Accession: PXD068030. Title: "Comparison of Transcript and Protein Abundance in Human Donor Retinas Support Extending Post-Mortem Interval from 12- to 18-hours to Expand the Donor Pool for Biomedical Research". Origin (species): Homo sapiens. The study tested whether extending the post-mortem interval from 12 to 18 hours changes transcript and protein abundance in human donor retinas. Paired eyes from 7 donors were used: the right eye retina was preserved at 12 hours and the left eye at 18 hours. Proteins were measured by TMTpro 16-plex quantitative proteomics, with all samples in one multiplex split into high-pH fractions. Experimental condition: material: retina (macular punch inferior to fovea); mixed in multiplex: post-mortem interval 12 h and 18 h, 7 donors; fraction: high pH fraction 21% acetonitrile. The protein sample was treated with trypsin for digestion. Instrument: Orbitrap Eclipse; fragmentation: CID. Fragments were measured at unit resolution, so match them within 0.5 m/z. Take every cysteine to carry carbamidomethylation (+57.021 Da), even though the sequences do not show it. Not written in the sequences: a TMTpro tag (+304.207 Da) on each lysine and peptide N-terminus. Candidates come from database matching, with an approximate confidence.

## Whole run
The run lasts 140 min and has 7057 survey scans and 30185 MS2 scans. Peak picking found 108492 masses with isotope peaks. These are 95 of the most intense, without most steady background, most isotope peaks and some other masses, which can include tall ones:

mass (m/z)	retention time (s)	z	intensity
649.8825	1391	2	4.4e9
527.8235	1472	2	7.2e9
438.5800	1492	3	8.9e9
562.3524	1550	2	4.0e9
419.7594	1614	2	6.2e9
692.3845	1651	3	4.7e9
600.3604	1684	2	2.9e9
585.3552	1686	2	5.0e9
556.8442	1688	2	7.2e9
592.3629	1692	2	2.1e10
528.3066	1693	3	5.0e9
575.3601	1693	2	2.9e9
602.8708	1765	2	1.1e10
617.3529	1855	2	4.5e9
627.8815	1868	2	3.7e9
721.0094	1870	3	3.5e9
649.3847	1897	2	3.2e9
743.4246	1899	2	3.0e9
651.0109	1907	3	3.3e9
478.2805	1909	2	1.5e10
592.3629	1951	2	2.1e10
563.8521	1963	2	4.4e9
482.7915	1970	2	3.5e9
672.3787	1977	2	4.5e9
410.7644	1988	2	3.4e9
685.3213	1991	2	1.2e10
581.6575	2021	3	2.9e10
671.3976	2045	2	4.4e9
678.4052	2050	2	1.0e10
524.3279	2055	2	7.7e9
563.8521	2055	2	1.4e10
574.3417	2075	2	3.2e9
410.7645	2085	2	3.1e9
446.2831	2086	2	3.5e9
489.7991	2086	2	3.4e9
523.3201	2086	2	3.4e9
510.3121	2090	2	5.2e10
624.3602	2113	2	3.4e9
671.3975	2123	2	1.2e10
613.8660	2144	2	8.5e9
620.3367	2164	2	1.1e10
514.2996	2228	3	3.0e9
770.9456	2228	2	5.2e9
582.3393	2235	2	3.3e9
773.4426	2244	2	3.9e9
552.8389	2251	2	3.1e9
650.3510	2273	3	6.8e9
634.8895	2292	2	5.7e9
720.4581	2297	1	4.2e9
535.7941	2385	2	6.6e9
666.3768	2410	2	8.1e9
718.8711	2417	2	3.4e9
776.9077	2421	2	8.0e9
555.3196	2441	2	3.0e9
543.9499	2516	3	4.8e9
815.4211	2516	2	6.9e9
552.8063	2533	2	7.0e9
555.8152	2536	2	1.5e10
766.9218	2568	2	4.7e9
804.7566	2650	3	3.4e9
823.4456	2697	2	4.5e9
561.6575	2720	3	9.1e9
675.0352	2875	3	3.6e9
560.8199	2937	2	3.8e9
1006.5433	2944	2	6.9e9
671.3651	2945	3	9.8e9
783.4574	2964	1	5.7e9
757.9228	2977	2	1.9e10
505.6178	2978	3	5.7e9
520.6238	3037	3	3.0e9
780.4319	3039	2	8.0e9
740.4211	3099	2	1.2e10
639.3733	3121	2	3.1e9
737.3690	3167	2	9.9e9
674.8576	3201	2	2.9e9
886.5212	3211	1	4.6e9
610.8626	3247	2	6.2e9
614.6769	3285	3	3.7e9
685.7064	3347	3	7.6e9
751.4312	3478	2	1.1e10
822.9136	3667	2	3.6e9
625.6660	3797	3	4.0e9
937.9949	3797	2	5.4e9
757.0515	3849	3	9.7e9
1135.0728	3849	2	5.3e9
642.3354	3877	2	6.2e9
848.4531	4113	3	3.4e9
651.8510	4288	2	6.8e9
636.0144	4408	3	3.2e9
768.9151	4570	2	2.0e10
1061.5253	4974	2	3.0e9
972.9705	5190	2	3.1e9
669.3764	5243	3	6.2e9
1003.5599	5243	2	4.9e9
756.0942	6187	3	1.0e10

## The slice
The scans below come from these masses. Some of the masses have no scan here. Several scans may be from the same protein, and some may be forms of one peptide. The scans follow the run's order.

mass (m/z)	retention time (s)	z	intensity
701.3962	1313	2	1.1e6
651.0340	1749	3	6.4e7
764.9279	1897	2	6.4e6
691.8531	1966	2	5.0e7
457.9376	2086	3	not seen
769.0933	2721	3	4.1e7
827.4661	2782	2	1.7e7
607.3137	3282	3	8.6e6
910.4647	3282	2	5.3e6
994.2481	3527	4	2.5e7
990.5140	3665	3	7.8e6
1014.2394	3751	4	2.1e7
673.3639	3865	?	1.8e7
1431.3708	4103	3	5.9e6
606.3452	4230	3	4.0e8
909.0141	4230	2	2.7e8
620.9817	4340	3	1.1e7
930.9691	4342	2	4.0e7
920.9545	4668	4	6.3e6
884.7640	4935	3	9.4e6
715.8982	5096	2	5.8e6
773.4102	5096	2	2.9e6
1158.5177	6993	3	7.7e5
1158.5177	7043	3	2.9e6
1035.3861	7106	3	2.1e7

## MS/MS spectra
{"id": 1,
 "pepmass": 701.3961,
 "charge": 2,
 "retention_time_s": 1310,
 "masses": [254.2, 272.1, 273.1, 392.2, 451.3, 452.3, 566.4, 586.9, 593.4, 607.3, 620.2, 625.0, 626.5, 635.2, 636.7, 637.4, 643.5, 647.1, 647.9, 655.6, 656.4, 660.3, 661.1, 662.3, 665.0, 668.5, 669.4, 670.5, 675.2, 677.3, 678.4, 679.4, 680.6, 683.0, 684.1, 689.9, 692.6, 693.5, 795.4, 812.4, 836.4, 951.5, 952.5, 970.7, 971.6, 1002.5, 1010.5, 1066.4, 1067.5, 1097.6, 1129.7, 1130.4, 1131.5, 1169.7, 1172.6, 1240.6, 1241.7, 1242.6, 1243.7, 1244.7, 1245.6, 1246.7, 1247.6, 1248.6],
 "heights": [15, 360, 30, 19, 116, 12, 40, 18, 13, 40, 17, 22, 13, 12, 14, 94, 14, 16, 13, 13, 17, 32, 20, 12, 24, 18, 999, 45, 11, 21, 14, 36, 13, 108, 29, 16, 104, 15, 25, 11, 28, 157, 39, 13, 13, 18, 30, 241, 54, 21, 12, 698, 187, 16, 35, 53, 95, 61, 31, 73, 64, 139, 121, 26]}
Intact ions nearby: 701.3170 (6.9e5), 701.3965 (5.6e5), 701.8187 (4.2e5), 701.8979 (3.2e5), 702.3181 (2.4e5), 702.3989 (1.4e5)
ID: SSQTQN(+0.98)K
Est. probability: 40%
Other possibilities: none
Peak identities: 566.4 -> y2, 795.4 -> y4, 1010.5 -> y6, 607.3 -> b3, 836.4 -> b5, 951.5 -> b6, 677.3 -> y3-NH3, 451.3 -> y1 or a2, 692.6 -> prec-H2O++, 952.5 -> b6 13C

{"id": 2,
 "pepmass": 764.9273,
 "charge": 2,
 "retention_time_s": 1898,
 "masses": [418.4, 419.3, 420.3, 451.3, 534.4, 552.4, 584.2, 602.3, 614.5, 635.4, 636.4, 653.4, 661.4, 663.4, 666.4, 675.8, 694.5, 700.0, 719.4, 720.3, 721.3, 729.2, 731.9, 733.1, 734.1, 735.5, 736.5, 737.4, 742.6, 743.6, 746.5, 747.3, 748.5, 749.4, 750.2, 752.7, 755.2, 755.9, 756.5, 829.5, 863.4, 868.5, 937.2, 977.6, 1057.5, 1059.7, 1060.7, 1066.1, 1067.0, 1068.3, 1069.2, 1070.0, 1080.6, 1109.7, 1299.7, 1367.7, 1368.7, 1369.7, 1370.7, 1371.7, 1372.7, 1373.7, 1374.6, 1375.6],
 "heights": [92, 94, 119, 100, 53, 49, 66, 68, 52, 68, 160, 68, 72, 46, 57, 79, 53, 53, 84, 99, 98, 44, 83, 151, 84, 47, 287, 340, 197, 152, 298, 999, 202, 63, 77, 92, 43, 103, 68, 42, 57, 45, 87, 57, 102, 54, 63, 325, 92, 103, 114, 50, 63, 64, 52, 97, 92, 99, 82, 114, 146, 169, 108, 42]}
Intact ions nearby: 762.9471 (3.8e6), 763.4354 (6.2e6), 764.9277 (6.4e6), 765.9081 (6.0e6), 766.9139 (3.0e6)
ID: DGAISDNTK
Est. probability: 90%
Other possibilities: none
Peak identities: 451.3 -> y1, 552.4 -> y2, 666.4 -> y3, 868.5 -> y5, 1109.7 -> y8, 420.3 -> b1, 661.4 -> b4, 863.4 -> b6, 977.6 -> b7, 534.4 -> y2-H2O, 1060.7 -> b8-H2O, 755.9 -> prec-H2O++

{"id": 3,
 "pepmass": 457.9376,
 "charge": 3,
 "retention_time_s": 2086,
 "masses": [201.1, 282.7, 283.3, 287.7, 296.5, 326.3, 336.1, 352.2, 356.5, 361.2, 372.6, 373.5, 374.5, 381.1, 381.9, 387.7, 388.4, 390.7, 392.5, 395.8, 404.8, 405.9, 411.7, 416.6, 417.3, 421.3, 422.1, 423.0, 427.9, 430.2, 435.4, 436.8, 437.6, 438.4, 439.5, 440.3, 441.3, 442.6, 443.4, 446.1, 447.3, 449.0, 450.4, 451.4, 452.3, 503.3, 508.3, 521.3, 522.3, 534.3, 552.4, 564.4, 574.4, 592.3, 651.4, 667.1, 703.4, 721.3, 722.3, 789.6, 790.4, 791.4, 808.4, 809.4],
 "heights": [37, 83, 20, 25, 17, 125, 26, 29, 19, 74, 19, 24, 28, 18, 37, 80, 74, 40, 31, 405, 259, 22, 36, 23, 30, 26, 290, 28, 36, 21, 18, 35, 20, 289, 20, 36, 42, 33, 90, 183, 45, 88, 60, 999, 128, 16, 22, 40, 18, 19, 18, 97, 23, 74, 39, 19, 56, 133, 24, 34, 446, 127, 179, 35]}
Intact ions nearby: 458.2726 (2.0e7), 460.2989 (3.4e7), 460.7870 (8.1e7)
ID: SEAESLK
Est. probability: 95%
Other possibilities: none
Peak identities: 451.4 -> y1, 564.4 -> y2, 282.7 -> y2++, 651.4 -> y3, 326.3 -> y3++, 521.3 -> b2, 592.3 -> b3, 721.3 -> b4, 361.2 -> b4++, 808.4 -> b5, 404.8 -> b5++, 703.4 -> b4-H2O, 790.4 -> b5-H2O, 395.8 -> b5-H2O++, 452.3 -> y1 13C, 522.3 -> b2 13C, 722.3 -> b4 13C, 791.4 -> b5-H2O 13C, 809.4 -> b5 13C

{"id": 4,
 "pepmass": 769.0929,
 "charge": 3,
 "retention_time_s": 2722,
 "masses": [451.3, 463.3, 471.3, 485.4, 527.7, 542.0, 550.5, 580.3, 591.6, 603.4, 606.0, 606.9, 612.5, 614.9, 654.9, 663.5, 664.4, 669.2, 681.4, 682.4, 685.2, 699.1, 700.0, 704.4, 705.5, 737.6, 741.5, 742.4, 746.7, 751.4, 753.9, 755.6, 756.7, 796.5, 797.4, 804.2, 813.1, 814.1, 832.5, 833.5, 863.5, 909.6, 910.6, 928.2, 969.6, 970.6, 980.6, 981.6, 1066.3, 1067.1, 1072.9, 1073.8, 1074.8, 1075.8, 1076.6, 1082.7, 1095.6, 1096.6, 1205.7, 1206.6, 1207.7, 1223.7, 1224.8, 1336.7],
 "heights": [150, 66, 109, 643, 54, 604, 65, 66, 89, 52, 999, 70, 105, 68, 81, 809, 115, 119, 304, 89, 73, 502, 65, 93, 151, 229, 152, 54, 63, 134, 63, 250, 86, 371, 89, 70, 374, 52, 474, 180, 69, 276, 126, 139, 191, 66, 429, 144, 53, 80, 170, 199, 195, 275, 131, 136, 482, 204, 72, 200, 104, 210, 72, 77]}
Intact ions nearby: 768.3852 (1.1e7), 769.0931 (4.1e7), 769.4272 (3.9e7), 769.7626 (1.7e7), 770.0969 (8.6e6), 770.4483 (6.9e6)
ID: QASIQHIQN(+0.98)AIDTEK
Est. probability: 95%
Other possibilities: none
Peak identities: 451.3 -> y1, 580.3 -> y2, 681.4 -> y3, 796.5 -> y4, 909.6 -> y5, 980.6 -> y6, 1095.6 -> y7, 1223.7 -> y8, 612.5 -> y8++, 1336.7 -> y9, 669.2 -> y9++, 737.6 -> y10++, 704.4 -> b4, 832.5 -> b5, 969.6 -> b6, 485.4 -> b6++, 1082.7 -> b7, 542.0 -> b7++, 606.0 -> b8++, 663.5 -> b9++, 699.1 -> b10++, 755.6 -> b11++, 813.1 -> b12++, 863.5 -> b13++, 1205.7 -> y8-H2O, 1206.6 -> y8-NH3, 603.4 -> y8-H2O++, 654.9 -> b9-NH3++ or b9-H2O++, 928.2 -> b14++ or y14-H2O++, 682.4 -> y3 13C, 797.4 -> y4 13C, 833.5 -> b5 13C, 910.6 -> y5 13C, 970.6 -> b6 13C, 981.6 -> y6 13C, 1096.6 -> y7 13C, 1207.7 -> y8-NH3 13C, 1224.8 -> y8 13C

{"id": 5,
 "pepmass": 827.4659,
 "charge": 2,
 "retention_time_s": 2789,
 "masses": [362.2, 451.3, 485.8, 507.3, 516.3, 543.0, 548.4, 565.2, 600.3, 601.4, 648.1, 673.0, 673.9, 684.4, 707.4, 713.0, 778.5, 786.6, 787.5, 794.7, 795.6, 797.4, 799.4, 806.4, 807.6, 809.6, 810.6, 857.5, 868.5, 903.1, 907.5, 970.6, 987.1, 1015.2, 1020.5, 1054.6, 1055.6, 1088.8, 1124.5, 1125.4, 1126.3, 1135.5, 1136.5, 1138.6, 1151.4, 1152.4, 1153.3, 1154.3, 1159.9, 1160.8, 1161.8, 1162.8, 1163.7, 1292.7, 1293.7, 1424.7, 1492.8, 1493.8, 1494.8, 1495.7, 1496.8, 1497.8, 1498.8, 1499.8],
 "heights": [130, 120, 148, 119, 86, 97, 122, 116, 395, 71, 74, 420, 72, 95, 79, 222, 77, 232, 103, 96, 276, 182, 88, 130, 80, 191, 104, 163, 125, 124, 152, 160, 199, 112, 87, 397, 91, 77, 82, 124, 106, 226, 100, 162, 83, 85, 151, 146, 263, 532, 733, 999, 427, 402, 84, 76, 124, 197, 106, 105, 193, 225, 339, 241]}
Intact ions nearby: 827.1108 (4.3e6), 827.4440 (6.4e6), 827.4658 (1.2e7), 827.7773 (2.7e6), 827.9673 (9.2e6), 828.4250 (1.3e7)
ID: GPGPALAGEPAGSLR
Est. probability: 99%
Other possibilities: none
Peak identities: 600.3 -> y6, 857.5 -> y9, 970.6 -> y10, 485.8 -> y10++, 1138.6 -> y12, 1292.7 -> y14, 362.2 -> b1, 516.3 -> b3, 684.4 -> b5, 797.4 -> b6, 868.5 -> b7, 1054.6 -> b9, 907.5 -> b8-H2O, 601.4 -> y6 13C, 1055.6 -> b9 13C, 1293.7 -> y14 13C

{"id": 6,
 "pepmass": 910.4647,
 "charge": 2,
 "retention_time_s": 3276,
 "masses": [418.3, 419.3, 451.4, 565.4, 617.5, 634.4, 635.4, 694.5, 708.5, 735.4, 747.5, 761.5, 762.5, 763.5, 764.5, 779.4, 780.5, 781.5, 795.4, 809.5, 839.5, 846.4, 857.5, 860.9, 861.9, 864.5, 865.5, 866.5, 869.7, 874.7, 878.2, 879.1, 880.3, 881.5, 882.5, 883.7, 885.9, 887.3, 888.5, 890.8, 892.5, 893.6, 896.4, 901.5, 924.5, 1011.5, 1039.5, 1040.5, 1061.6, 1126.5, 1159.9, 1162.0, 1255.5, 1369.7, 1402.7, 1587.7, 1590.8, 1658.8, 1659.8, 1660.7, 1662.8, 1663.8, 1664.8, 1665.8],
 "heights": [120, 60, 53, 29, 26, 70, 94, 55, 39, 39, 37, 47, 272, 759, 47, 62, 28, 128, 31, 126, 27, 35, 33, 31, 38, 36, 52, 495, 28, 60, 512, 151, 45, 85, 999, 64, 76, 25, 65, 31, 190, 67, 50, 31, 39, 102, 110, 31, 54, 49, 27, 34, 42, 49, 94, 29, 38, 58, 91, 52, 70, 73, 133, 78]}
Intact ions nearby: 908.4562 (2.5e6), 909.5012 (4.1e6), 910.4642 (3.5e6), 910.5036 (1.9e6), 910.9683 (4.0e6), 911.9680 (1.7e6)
ID: LFEDDDSNEK
Est. probability: 99%
Other possibilities: none
Peak identities: 451.4 -> y1, 781.5 -> y4, 896.4 -> y5, 1011.5 -> y6, 1255.5 -> y8, 1402.7 -> y9, 418.3 -> b1, 565.4 -> b2, 809.5 -> b4, 924.5 -> b5, 1039.5 -> b6, 1369.7 -> b9, 763.5 -> y4-H2O, 901.5 -> prec-H2O++, 1040.5 -> b6 13C

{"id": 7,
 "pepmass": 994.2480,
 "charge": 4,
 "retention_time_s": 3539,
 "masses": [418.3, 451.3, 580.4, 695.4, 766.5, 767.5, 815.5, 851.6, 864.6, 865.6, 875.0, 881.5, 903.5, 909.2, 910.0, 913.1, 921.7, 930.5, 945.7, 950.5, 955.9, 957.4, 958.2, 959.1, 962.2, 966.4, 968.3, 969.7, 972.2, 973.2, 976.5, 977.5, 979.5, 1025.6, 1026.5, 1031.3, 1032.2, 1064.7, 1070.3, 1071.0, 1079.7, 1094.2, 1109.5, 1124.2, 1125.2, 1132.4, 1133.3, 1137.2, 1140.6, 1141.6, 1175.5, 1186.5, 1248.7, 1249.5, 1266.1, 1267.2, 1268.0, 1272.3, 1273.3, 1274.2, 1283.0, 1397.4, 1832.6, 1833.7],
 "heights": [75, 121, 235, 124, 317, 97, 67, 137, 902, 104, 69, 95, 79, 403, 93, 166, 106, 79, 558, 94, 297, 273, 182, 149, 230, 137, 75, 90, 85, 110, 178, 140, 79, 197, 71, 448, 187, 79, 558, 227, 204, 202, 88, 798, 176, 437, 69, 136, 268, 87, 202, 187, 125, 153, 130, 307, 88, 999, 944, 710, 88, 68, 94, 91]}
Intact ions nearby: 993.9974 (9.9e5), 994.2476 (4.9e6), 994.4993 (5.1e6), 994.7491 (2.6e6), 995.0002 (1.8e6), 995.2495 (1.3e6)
ID: LFEESDDKEDEDADGKEVEDADEK
Est. probability: 99%
Other possibilities: none
Peak identities: 451.3 -> y1, 580.4 -> y2, 695.4 -> y3, 766.5 -> y4, 881.5 -> y5, 1109.5 -> y7, 864.6 -> y10++, 957.4 -> y12++, 1079.7 -> y14++, 1137.2 -> y15++, 945.7 -> y17+++, 1186.5 -> y23+++, 418.3 -> b1, 1025.6 -> b6, 1140.6 -> b7, 851.6 -> b9++, 909.2 -> b10++, 1031.3 -> b12++, 1124.2 -> b14++, 955.9 -> b17+++, 1070.3 -> b20+++, 1132.4 -> b22+++, 1175.5 -> b23+++, 1094.2 -> b21+++ or y21+++, 767.5 -> y4 13C, 1026.5 -> b6 13C, 1141.6 -> b7 13C

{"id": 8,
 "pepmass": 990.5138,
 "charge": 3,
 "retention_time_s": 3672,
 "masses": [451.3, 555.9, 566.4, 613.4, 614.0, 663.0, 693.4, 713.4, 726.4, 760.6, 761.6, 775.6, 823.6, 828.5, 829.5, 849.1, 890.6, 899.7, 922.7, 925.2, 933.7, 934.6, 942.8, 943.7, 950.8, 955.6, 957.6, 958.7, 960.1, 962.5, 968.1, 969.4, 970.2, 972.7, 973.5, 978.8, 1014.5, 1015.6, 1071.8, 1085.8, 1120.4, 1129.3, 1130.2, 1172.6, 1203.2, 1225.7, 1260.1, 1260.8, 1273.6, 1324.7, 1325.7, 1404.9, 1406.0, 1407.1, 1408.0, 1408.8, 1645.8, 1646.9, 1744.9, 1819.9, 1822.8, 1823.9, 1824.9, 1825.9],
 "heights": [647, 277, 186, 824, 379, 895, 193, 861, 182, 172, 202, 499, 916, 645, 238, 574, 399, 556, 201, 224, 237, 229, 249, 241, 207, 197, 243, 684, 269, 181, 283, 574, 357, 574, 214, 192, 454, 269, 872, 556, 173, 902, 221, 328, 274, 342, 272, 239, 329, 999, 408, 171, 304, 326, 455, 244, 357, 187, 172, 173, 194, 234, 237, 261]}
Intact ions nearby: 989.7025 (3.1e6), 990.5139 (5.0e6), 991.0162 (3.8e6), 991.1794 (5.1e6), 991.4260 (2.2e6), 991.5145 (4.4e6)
ID: EKEDDVPQFTSAGEN(+0.98)FDK
Est. probability: 98%
Other possibilities: none
Peak identities: 451.3 -> y1, 566.4 -> y2, 713.4 -> y3, 828.5 -> y4, 957.6 -> y5, 1014.5 -> y6, 1172.6 -> y8, 1273.6 -> y9, 1645.8 -> y12, 823.6 -> y12++, 1744.9 -> y13, 555.9 -> b4++, 1225.7 -> b5, 613.4 -> b5++, 1324.7 -> b6, 663.0 -> b6++, 849.1 -> b9++, 899.7 -> b10++, 942.8 -> b11++, 978.8 -> b12++, 1071.8 -> b14++, 1129.3 -> b15++, 1260.1 -> b17++, 1404.9 -> b7-NH3, 890.6 -> b10-H2O++, 829.5 -> y4 13C, 1015.6 -> y6 13C, 1325.7 -> b6 13C, 1646.9 -> y12 13C

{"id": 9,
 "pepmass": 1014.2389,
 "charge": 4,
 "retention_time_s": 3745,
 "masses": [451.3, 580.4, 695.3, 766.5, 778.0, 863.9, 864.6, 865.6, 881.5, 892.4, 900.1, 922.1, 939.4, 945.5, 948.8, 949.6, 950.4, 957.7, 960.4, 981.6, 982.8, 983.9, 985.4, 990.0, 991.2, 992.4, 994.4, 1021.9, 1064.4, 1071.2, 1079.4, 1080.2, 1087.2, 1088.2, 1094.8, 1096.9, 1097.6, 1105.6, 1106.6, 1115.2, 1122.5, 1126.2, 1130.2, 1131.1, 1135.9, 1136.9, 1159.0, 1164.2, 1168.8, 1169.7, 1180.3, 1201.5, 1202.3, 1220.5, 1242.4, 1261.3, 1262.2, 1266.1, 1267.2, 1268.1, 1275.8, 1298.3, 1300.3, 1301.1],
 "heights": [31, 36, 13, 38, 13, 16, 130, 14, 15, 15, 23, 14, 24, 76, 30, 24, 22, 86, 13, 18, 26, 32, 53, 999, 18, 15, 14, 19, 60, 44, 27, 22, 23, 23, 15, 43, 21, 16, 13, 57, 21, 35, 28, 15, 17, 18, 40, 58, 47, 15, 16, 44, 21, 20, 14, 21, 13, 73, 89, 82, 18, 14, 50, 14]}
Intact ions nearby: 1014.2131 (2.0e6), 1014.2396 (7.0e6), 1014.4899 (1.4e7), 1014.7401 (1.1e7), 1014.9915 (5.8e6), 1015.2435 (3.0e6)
Against scan 7, this peptide measures about 79.96 Da heavier. Shared peaks include scan 7's y1, y2, y4, y10++, y12++ and y14++.
ID: LFEES(+79.97)DDKEDEDADGKEVEDADEK
Est. probability: 90%
Other possibilities: none
Peak identities: 451.3 -> y1, 580.4 -> y2, 766.5 -> y4, 864.6 -> y10++, 957.7 -> y12++, 1079.4 -> y14++, 1201.5 -> y16++, 1122.5 -> b7-H3PO4, 900.1 -> b10-H3PO4++, 990.0 -> prec-H3PO4++++

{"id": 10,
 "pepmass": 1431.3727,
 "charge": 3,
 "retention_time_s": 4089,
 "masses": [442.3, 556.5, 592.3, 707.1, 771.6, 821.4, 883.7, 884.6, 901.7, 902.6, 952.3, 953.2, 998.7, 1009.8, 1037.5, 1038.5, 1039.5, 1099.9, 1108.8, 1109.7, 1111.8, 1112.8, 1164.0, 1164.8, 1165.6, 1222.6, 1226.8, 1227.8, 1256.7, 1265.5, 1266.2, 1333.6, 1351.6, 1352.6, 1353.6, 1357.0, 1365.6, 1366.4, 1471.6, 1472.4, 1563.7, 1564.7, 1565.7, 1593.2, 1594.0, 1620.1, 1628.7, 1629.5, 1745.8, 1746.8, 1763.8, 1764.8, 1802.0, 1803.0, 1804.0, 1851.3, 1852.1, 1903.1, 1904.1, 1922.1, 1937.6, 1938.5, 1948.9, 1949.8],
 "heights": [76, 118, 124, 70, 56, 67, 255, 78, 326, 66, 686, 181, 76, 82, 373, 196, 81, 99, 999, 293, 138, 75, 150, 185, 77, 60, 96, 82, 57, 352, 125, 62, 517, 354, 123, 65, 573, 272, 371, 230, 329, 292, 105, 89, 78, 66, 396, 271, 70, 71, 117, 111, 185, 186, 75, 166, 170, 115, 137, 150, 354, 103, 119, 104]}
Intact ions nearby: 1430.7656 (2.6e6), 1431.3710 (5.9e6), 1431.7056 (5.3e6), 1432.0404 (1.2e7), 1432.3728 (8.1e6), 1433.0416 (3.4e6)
ID: DGDTQTDAGGEPDSLGQQPTDTPYEWDLDKK
Est. probability: 99%
Other possibilities: none
Peak identities: 883.7 -> y2, 442.3 -> y2++, 998.7 -> y3, 1111.8 -> y4, 556.5 -> y4++, 1226.8 -> y5, 707.1 -> y6++, 771.6 -> y7++, 1802.0 -> y9, 1903.1 -> y10, 952.3 -> y10++, 1009.8 -> y11++, 1108.8 -> y13++, 1265.5 -> y16++, 1365.6 -> y18++, 1471.6 -> y20++, 1593.2 -> y23++, 1628.7 -> y24++, 1851.3 -> y28++, 592.3 -> b3, 821.4 -> b5, 1037.5 -> b7, 1165.6 -> b9, 1222.6 -> b10, 1351.6 -> b11, 1563.7 -> b13, 1763.8 -> b15, 1948.9 -> b17, 1333.6 -> b11-H2O, 1745.8 -> b15-H2O, 901.7 -> y9++ or b16-H2O++, 884.6 -> y2 13C, 1038.5 -> b7 13C, 1112.8 -> y4 13C, 1227.8 -> y5 13C, 1352.6 -> b11 13C, 1564.7 -> b13 13C, 1764.8 -> b15 13C, 1803.0 -> y9 13C, 1904.1 -> y10 13C, 1949.8 -> b17 13C

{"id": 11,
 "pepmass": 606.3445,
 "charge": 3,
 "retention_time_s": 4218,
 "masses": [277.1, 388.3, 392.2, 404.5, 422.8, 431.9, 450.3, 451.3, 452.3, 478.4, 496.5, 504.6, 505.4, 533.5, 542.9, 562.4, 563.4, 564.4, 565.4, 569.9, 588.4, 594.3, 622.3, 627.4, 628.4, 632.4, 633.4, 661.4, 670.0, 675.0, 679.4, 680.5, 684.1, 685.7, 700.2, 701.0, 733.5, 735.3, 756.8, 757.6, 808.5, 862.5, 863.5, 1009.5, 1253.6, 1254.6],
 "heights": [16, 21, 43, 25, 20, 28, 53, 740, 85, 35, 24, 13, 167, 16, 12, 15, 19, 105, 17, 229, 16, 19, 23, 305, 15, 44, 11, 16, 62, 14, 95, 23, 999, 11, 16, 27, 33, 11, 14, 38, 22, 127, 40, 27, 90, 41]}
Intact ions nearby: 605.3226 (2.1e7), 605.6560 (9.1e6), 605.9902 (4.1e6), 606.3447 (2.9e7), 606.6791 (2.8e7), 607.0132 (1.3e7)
ID: VEVTEFEDIK
Est. probability: 99%
Other possibilities: none
Peak identities: 451.3 -> y1, 564.4 -> y2, 679.4 -> y3, 808.5 -> y4, 478.4 -> y5++, 632.4 -> b3, 733.5 -> b4, 862.5 -> b5, 431.9 -> b5++, 1009.5 -> b6, 569.9 -> b7++, 1253.6 -> b8, 627.4 -> b8++, 684.1 -> b9++, 496.5 -> b6-H2O++, 505.4 -> b6++ or a2, 452.3 -> y1 13C, 565.4 -> y2 13C, 633.4 -> b3 13C, 680.5 -> y3 13C, 863.5 -> b5 13C, 1254.6 -> b8 13C

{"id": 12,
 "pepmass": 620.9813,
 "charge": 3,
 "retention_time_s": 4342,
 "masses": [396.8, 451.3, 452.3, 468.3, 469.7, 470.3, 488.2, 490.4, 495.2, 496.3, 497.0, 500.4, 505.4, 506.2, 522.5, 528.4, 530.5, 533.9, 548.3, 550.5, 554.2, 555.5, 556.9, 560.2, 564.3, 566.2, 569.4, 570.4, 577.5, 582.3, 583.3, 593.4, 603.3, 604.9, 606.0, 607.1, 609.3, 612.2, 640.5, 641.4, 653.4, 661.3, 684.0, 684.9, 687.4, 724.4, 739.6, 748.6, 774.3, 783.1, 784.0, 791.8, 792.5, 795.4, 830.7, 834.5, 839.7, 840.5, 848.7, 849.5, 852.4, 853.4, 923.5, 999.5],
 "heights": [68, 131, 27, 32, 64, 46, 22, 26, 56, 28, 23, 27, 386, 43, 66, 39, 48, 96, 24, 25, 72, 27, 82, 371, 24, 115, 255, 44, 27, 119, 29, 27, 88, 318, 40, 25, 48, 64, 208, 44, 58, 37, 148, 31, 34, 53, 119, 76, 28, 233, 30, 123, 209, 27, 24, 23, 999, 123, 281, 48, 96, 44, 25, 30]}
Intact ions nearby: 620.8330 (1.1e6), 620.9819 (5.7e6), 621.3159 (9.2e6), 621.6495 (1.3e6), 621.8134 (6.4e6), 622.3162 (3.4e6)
ID: YTPSGQAGAAASESLF
Est. probability: 90%
Other possibilities: none
Peak identities: 495.2 -> y4, 582.3 -> y5, 653.4 -> y6, 724.4 -> y7, 795.4 -> y8, 852.4 -> y9, 923.5 -> y10, 468.3 -> b1, 505.4 -> b7++, 533.9 -> b8++, 604.9 -> b10++, 640.5 -> b11++, 684.0 -> b12++, 791.8 -> b14++, 848.7 -> b15++, 560.2 -> b9-H2O++, 739.6 -> b13-H2O++, 783.1 -> b14-H2O++, 839.7 -> b15-H2O++, 569.4 -> b2 or b9++, 583.3 -> y5 13C, 853.4 -> y9 13C

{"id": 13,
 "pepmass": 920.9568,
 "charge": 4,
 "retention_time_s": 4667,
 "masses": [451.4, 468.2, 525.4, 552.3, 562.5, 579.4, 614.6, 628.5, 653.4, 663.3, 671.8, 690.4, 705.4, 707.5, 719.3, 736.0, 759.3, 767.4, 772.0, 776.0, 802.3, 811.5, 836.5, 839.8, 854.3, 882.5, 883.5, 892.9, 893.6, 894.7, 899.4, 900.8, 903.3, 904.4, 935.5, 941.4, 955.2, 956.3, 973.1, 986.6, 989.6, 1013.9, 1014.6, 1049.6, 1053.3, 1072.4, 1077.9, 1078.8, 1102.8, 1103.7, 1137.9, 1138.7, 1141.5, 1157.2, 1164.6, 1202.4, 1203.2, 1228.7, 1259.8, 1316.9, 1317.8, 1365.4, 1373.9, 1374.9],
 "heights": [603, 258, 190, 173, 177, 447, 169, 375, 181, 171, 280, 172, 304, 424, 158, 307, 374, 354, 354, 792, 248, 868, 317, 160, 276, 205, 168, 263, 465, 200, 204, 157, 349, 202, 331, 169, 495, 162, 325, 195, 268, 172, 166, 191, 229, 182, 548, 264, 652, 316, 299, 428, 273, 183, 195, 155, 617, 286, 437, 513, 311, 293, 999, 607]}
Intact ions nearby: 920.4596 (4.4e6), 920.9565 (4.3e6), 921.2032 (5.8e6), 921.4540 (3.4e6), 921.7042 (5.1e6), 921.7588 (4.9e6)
ID: ASHLGNELEGTEELCCVAELDNPMQQK
Est. probability: 99%
Other possibilities: none
Peak identities: 451.4 -> y1, 579.4 -> y2, 707.5 -> y3, 935.5 -> y5, 1049.6 -> y6, 525.4 -> y6++, 1164.6 -> y7, 628.5 -> b9++, 772.0 -> b12++, 836.5 -> b13++, 892.9 -> b14++, 973.1 -> b15++, 1053.3 -> b16++, 1316.9 -> b21++, 1373.9 -> b22++, 562.5 -> y2-NH3, 690.4 -> y3-NH3, 1102.8 -> b17++ or y26+++

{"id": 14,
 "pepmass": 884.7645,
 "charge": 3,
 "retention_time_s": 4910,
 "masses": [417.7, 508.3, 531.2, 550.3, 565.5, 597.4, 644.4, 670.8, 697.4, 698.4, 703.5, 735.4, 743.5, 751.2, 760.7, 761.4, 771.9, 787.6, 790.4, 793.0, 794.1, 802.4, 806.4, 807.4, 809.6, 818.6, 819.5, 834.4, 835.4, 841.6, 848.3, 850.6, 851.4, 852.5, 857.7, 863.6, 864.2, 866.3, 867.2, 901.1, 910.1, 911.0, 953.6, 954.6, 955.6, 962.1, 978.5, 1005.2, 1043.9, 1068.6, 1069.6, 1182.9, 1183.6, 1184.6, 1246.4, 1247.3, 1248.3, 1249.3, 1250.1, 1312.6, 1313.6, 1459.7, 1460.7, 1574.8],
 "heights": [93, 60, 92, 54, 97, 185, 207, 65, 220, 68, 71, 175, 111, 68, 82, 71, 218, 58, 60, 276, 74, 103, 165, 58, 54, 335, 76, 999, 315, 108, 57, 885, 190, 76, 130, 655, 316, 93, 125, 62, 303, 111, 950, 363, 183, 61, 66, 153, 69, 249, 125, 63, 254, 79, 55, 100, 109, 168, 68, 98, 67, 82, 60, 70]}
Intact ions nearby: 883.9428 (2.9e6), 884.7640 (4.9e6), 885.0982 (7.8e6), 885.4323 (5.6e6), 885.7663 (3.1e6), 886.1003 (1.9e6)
ID: NMFHPM(+15.99)DFEDDPLVLNEIR
Est. probability: 99%
Other possibilities: none
Peak identities: 531.2 -> y4, 644.4 -> y5, 743.5 -> y6, 953.6 -> y8, 1068.6 -> y9, 1183.6 -> y10, 1459.7 -> y12, 1574.8 -> y13, 910.1 -> y15++, 978.5 -> y16++, 550.3 -> b2, 697.4 -> b3, 834.4 -> b4, 417.7 -> b4++, 597.4 -> b7++, 670.8 -> b8++, 735.4 -> b9++, 793.0 -> b10++, 850.6 -> b11++, 1005.2 -> b14++, 841.6 -> b11-H2O++, 806.4 -> a4, 1312.6 -> y11 or a8, 698.4 -> b3 13C, 835.4 -> b4 13C, 954.6 -> y8 13C, 1069.6 -> y9 13C, 1184.6 -> y10 13C, 1460.7 -> y12 13C

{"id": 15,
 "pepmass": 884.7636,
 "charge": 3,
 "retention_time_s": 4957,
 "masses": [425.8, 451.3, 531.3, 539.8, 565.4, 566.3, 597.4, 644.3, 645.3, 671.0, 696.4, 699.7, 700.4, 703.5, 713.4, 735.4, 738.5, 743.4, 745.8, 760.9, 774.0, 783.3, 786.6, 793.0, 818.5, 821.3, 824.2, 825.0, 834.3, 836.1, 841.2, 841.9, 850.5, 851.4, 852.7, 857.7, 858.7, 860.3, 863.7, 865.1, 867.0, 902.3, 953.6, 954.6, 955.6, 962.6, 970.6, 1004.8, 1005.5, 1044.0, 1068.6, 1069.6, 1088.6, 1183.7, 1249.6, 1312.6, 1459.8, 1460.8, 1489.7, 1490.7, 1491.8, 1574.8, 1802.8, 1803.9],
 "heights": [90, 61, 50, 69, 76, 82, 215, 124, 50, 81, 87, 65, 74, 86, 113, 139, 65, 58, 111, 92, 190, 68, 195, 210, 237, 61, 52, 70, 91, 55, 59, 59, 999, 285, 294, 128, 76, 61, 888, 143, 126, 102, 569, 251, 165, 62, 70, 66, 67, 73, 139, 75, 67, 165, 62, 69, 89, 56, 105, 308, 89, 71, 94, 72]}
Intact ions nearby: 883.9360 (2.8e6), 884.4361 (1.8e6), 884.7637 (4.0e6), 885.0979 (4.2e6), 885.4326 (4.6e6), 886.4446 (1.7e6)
The same precursor as scan 14. A modification may sit on another residue here, which would move the fragments between the two sites. Recurring here: scan 14's y4, y5, y6, y8, y9, y10, y12 and y13.
ID: NM(+15.99)FHPMDFEDDPLVLNEIR
Est. probability: 99%
Other possibilities: none
Peak identities: 531.3 -> y4, 644.3 -> y5, 743.4 -> y6, 953.6 -> y8, 1068.6 -> y9, 1183.7 -> y10, 1459.8 -> y12, 1574.8 -> y13, 1802.8 -> y15, 902.3 -> y15++, 970.6 -> y16++, 1044.0 -> y17++, 745.8 -> y18+++, 566.3 -> b2, 713.4 -> b3, 425.8 -> b4++, 539.8 -> b6++, 597.4 -> b7++, 671.0 -> b8++, 735.4 -> b9++, 793.0 -> b10++, 696.4 -> b3-NH3 or y17+++, 850.5 -> b4 or b11++, 645.3 -> y5 13C, 954.6 -> y8 13C, 1069.6 -> y9 13C, 1460.8 -> y12 13C, 1803.9 -> y15 13C

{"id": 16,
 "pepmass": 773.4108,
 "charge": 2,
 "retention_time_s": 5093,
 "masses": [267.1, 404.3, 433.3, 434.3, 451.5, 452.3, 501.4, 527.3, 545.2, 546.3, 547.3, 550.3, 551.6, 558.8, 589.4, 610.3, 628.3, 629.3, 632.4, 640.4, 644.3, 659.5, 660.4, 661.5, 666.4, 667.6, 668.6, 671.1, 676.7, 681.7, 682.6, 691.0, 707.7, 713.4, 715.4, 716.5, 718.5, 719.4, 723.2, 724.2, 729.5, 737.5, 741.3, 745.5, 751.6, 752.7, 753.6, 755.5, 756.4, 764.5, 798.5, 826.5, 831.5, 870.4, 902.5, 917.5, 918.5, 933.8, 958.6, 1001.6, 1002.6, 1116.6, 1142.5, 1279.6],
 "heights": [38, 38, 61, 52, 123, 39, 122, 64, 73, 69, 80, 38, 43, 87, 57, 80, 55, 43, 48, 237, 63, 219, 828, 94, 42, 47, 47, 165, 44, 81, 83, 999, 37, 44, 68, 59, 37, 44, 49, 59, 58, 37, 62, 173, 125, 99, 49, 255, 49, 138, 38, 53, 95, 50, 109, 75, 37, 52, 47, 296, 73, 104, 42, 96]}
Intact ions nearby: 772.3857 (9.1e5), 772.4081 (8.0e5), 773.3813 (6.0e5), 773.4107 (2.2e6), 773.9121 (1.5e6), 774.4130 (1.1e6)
ID: VAGEGLAVDYTF
Est. probability: 99%
Other possibilities: none
Peak identities: 267.1 -> y2, 545.2 -> y4, 644.3 -> y5, 715.4 -> y6, 1142.5 -> y11, 404.3 -> b1, 718.5 -> b5, 831.5 -> b6, 902.5 -> b7, 1001.6 -> b8, 1116.6 -> b9, 1279.6 -> b10, 527.3 -> y4-H2O, 764.5 -> prec-H2O++, 1002.6 -> b8 13C

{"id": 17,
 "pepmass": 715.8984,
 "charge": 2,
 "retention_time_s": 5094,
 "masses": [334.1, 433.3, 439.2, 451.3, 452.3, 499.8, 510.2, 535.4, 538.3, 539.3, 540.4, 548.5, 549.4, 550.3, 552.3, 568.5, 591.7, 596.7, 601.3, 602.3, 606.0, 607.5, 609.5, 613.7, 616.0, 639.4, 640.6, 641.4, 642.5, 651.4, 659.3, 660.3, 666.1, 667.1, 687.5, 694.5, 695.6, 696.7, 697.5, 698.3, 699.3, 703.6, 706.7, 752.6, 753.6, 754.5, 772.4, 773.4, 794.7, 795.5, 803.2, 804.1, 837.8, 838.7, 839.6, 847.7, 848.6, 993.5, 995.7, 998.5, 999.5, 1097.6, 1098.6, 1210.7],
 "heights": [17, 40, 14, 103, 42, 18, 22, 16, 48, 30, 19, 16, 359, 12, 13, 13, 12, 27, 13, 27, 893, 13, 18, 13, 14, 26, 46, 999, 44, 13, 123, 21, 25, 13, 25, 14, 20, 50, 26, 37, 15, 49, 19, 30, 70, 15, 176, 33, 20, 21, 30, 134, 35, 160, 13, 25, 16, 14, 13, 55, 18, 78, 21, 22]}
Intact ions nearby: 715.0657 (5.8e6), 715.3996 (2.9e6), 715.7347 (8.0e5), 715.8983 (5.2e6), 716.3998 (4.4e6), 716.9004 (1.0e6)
ID: QPELPEVIAM
Est. probability: 98%
Other possibilities: none
Peak identities: 1097.6 -> b7, 1210.7 -> b8, 641.4 -> b3-H2O, 659.3 -> b3 or y6, 772.4 -> b4 or y7, 642.5 -> b3-H2O 13C, 1098.6 -> b7 13C

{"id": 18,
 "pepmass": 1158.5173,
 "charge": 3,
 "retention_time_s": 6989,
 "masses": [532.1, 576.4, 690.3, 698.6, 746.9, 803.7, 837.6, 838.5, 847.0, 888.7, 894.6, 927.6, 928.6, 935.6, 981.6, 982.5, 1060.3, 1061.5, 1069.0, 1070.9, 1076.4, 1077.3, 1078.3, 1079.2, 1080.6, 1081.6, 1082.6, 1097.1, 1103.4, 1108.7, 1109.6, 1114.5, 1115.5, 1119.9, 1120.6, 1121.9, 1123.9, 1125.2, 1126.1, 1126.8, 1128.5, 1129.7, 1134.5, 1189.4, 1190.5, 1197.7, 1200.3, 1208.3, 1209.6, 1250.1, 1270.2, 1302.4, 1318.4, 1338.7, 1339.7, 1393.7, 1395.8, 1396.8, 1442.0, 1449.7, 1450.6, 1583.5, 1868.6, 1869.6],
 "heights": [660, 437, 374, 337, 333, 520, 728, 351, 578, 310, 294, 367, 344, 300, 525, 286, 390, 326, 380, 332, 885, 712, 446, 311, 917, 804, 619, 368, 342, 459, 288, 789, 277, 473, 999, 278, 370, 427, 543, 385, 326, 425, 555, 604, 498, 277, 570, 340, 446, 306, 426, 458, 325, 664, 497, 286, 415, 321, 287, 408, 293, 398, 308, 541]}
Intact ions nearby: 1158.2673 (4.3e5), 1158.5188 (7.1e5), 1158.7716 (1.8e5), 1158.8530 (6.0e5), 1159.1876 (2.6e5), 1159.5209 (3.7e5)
ID: GTLGGFGSVEEGPLSTGSSFILSS(+79.97)DDDDDDI
Est. probability: 20%
Other possibilities: GTLGGFGSVEEGPLSTGS(+79.97)SFILSSDDDDDDI (15%); GTLGGFGSVEEGPLSTGSSFILS(+79.97)SDDDDDDI (10%); GTLGGFGSVEEGPLS(+79.97)TGSSFILSSDDDDDDI (10%)
Peak identities, taking the likeliest candidate: 1076.4 -> y9, 1189.4 -> y10, 1302.4 -> y11, 1449.7 -> y12, 1868.6 -> y17, 576.4 -> b3, 690.3 -> b5, 837.6 -> b6, 894.6 -> b7, 981.6 -> b8, 1080.6 -> b9, 1209.6 -> b10, 1338.7 -> b11, 1395.8 -> b12, 847.0 -> b15++, 1442.0 -> b26++, 888.7 -> b16-H2O++, 1126.1 -> prec-H3PO4+++, 838.5 -> b6 13C, 982.5 -> b8 13C, 1077.3 -> y9 13C, 1190.5 -> y10 13C, 1339.7 -> b11 13C, 1396.8 -> b12 13C, 1450.6 -> y12 13C

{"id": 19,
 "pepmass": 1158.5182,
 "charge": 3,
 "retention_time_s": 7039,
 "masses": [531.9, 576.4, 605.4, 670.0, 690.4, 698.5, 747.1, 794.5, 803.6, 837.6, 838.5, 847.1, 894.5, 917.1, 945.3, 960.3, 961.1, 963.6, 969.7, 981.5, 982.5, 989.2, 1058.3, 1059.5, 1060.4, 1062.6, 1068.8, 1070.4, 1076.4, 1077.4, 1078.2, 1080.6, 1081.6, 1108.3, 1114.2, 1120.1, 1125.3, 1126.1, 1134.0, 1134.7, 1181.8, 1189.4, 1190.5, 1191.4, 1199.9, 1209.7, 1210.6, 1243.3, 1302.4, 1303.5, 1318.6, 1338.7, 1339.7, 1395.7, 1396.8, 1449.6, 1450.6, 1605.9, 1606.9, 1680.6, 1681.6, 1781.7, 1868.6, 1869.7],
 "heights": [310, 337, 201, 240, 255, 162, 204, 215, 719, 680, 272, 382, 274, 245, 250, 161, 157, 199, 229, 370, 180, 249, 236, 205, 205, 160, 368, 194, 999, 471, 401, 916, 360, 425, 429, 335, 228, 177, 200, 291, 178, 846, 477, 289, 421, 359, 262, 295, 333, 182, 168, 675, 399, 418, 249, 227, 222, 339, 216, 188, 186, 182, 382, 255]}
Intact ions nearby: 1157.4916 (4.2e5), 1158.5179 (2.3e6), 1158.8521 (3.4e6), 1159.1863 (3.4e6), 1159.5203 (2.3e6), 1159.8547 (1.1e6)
ID: GTLGGFGSVEEGPLSTGSSFILSS(+79.97)DDDDDDI
Est. probability: 70%
Other possibilities: none
Peak identities: 989.2 -> y8, 1076.4 -> y9, 1189.4 -> y10, 1302.4 -> y11, 1449.6 -> y12, 1680.6 -> y15, 1781.7 -> y16, 1868.6 -> y17, 576.4 -> b3, 690.4 -> b5, 837.6 -> b6, 894.5 -> b7, 981.5 -> b8, 1080.6 -> b9, 1209.7 -> b10, 1338.7 -> b11, 670.0 -> b11++, 1395.7 -> b12, 698.5 -> b12++, 747.1 -> b13++, 1605.9 -> b14, 847.1 -> b15++, 969.7 -> b18++, 1199.9 -> b22++, 1243.3 -> b23++, 1058.3 -> y9-H2O, 963.6 -> b8-H2O, 1062.6 -> b9-H2O, 917.1 -> b17-H2O++, 605.4 -> a4 or b10++, 838.5 -> b6 13C, 982.5 -> b8 13C, 1077.4 -> y9 13C, 1081.6 -> b9 13C, 1190.5 -> y10 13C, 1210.6 -> b10 13C, 1303.5 -> y11 13C, 1339.7 -> b11 13C, 1396.8 -> b12 13C, 1450.6 -> y12 13C, 1606.9 -> b14 13C, 1681.6 -> y15 13C, 1869.7 -> y17 13C

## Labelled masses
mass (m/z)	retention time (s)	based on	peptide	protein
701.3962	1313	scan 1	SSQTQN(+0.98)K (only a guess)	SET (or a close relative), if the peptide is right
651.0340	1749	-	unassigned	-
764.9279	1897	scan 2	DGAISDNTK	MAPK7
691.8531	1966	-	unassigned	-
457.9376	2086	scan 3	SEAESLK	GNB5
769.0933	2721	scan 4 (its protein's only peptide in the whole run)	QASIQHIQN(+0.98)AIDTEK	ATP5PB (rests on one peptide)
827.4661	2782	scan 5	GPGPALAGEPAGSLR	C2CD2L
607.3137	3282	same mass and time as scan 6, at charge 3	LFEDDDSNEK	HTATSF1
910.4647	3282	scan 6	LFEDDDSNEK	HTATSF1
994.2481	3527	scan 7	LFEESDDKEDEDADGKEVEDADEK	HTATSF1
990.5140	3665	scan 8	EKEDDVPQFTSAGEN(+0.98)FDK	LAP3
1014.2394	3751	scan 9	LFEES(+79.97)DDKEDEDADGKEVEDADEK	HTATSF1
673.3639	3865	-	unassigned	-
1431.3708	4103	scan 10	DGDTQTDAGGEPDSLGQQPTDTPYEWDLDKK	HTATSF1
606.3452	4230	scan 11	VEVTEFEDIK	SET (or a close relative)
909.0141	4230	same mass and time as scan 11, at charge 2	VEVTEFEDIK	SET (or a close relative)
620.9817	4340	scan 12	YTPSGQAGAAASESLF	ALDOA
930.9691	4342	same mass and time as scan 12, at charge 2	YTPSGQAGAAASESLF	ALDOA
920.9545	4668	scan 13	ASHLGNELEGTEELCCVAELDNPMQQK	C2CD2L
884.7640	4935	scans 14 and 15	NMFHPM(+15.99)DFEDDPLVLNEIR	HTATSF1
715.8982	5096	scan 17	QPELPEVIAM	CTNND1
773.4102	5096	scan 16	VAGEGLAVDYTF	AP3B2
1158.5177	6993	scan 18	GTLGGFGSVEEGPLSTGSSFILSS(+79.97)DDDDDDI (only a guess)	HTATSF1, if the peptide is right
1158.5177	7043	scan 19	GTLGGFGSVEEGPLSTGSSFILSS(+79.97)DDDDDDI (uncertain)	HTATSF1, if the peptide is right
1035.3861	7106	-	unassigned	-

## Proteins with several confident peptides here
- Scans 5 and 13: 2 peptides of Phospholipid transfer protein C2CD2L (C2CD2L, O14523). These scans cover residues 47-61 and 295-321 of its 706 residues.
- Scans 6, 7, 9, 10, 14 and 15: 4 peptides of 17S U2 SnRNP complex component HTATSF1 (HTATSF1, O43719). These scans cover residues 27-57, 270-288 and 672-705 of its 755 residues. Scans 18 and 19 may belong here too.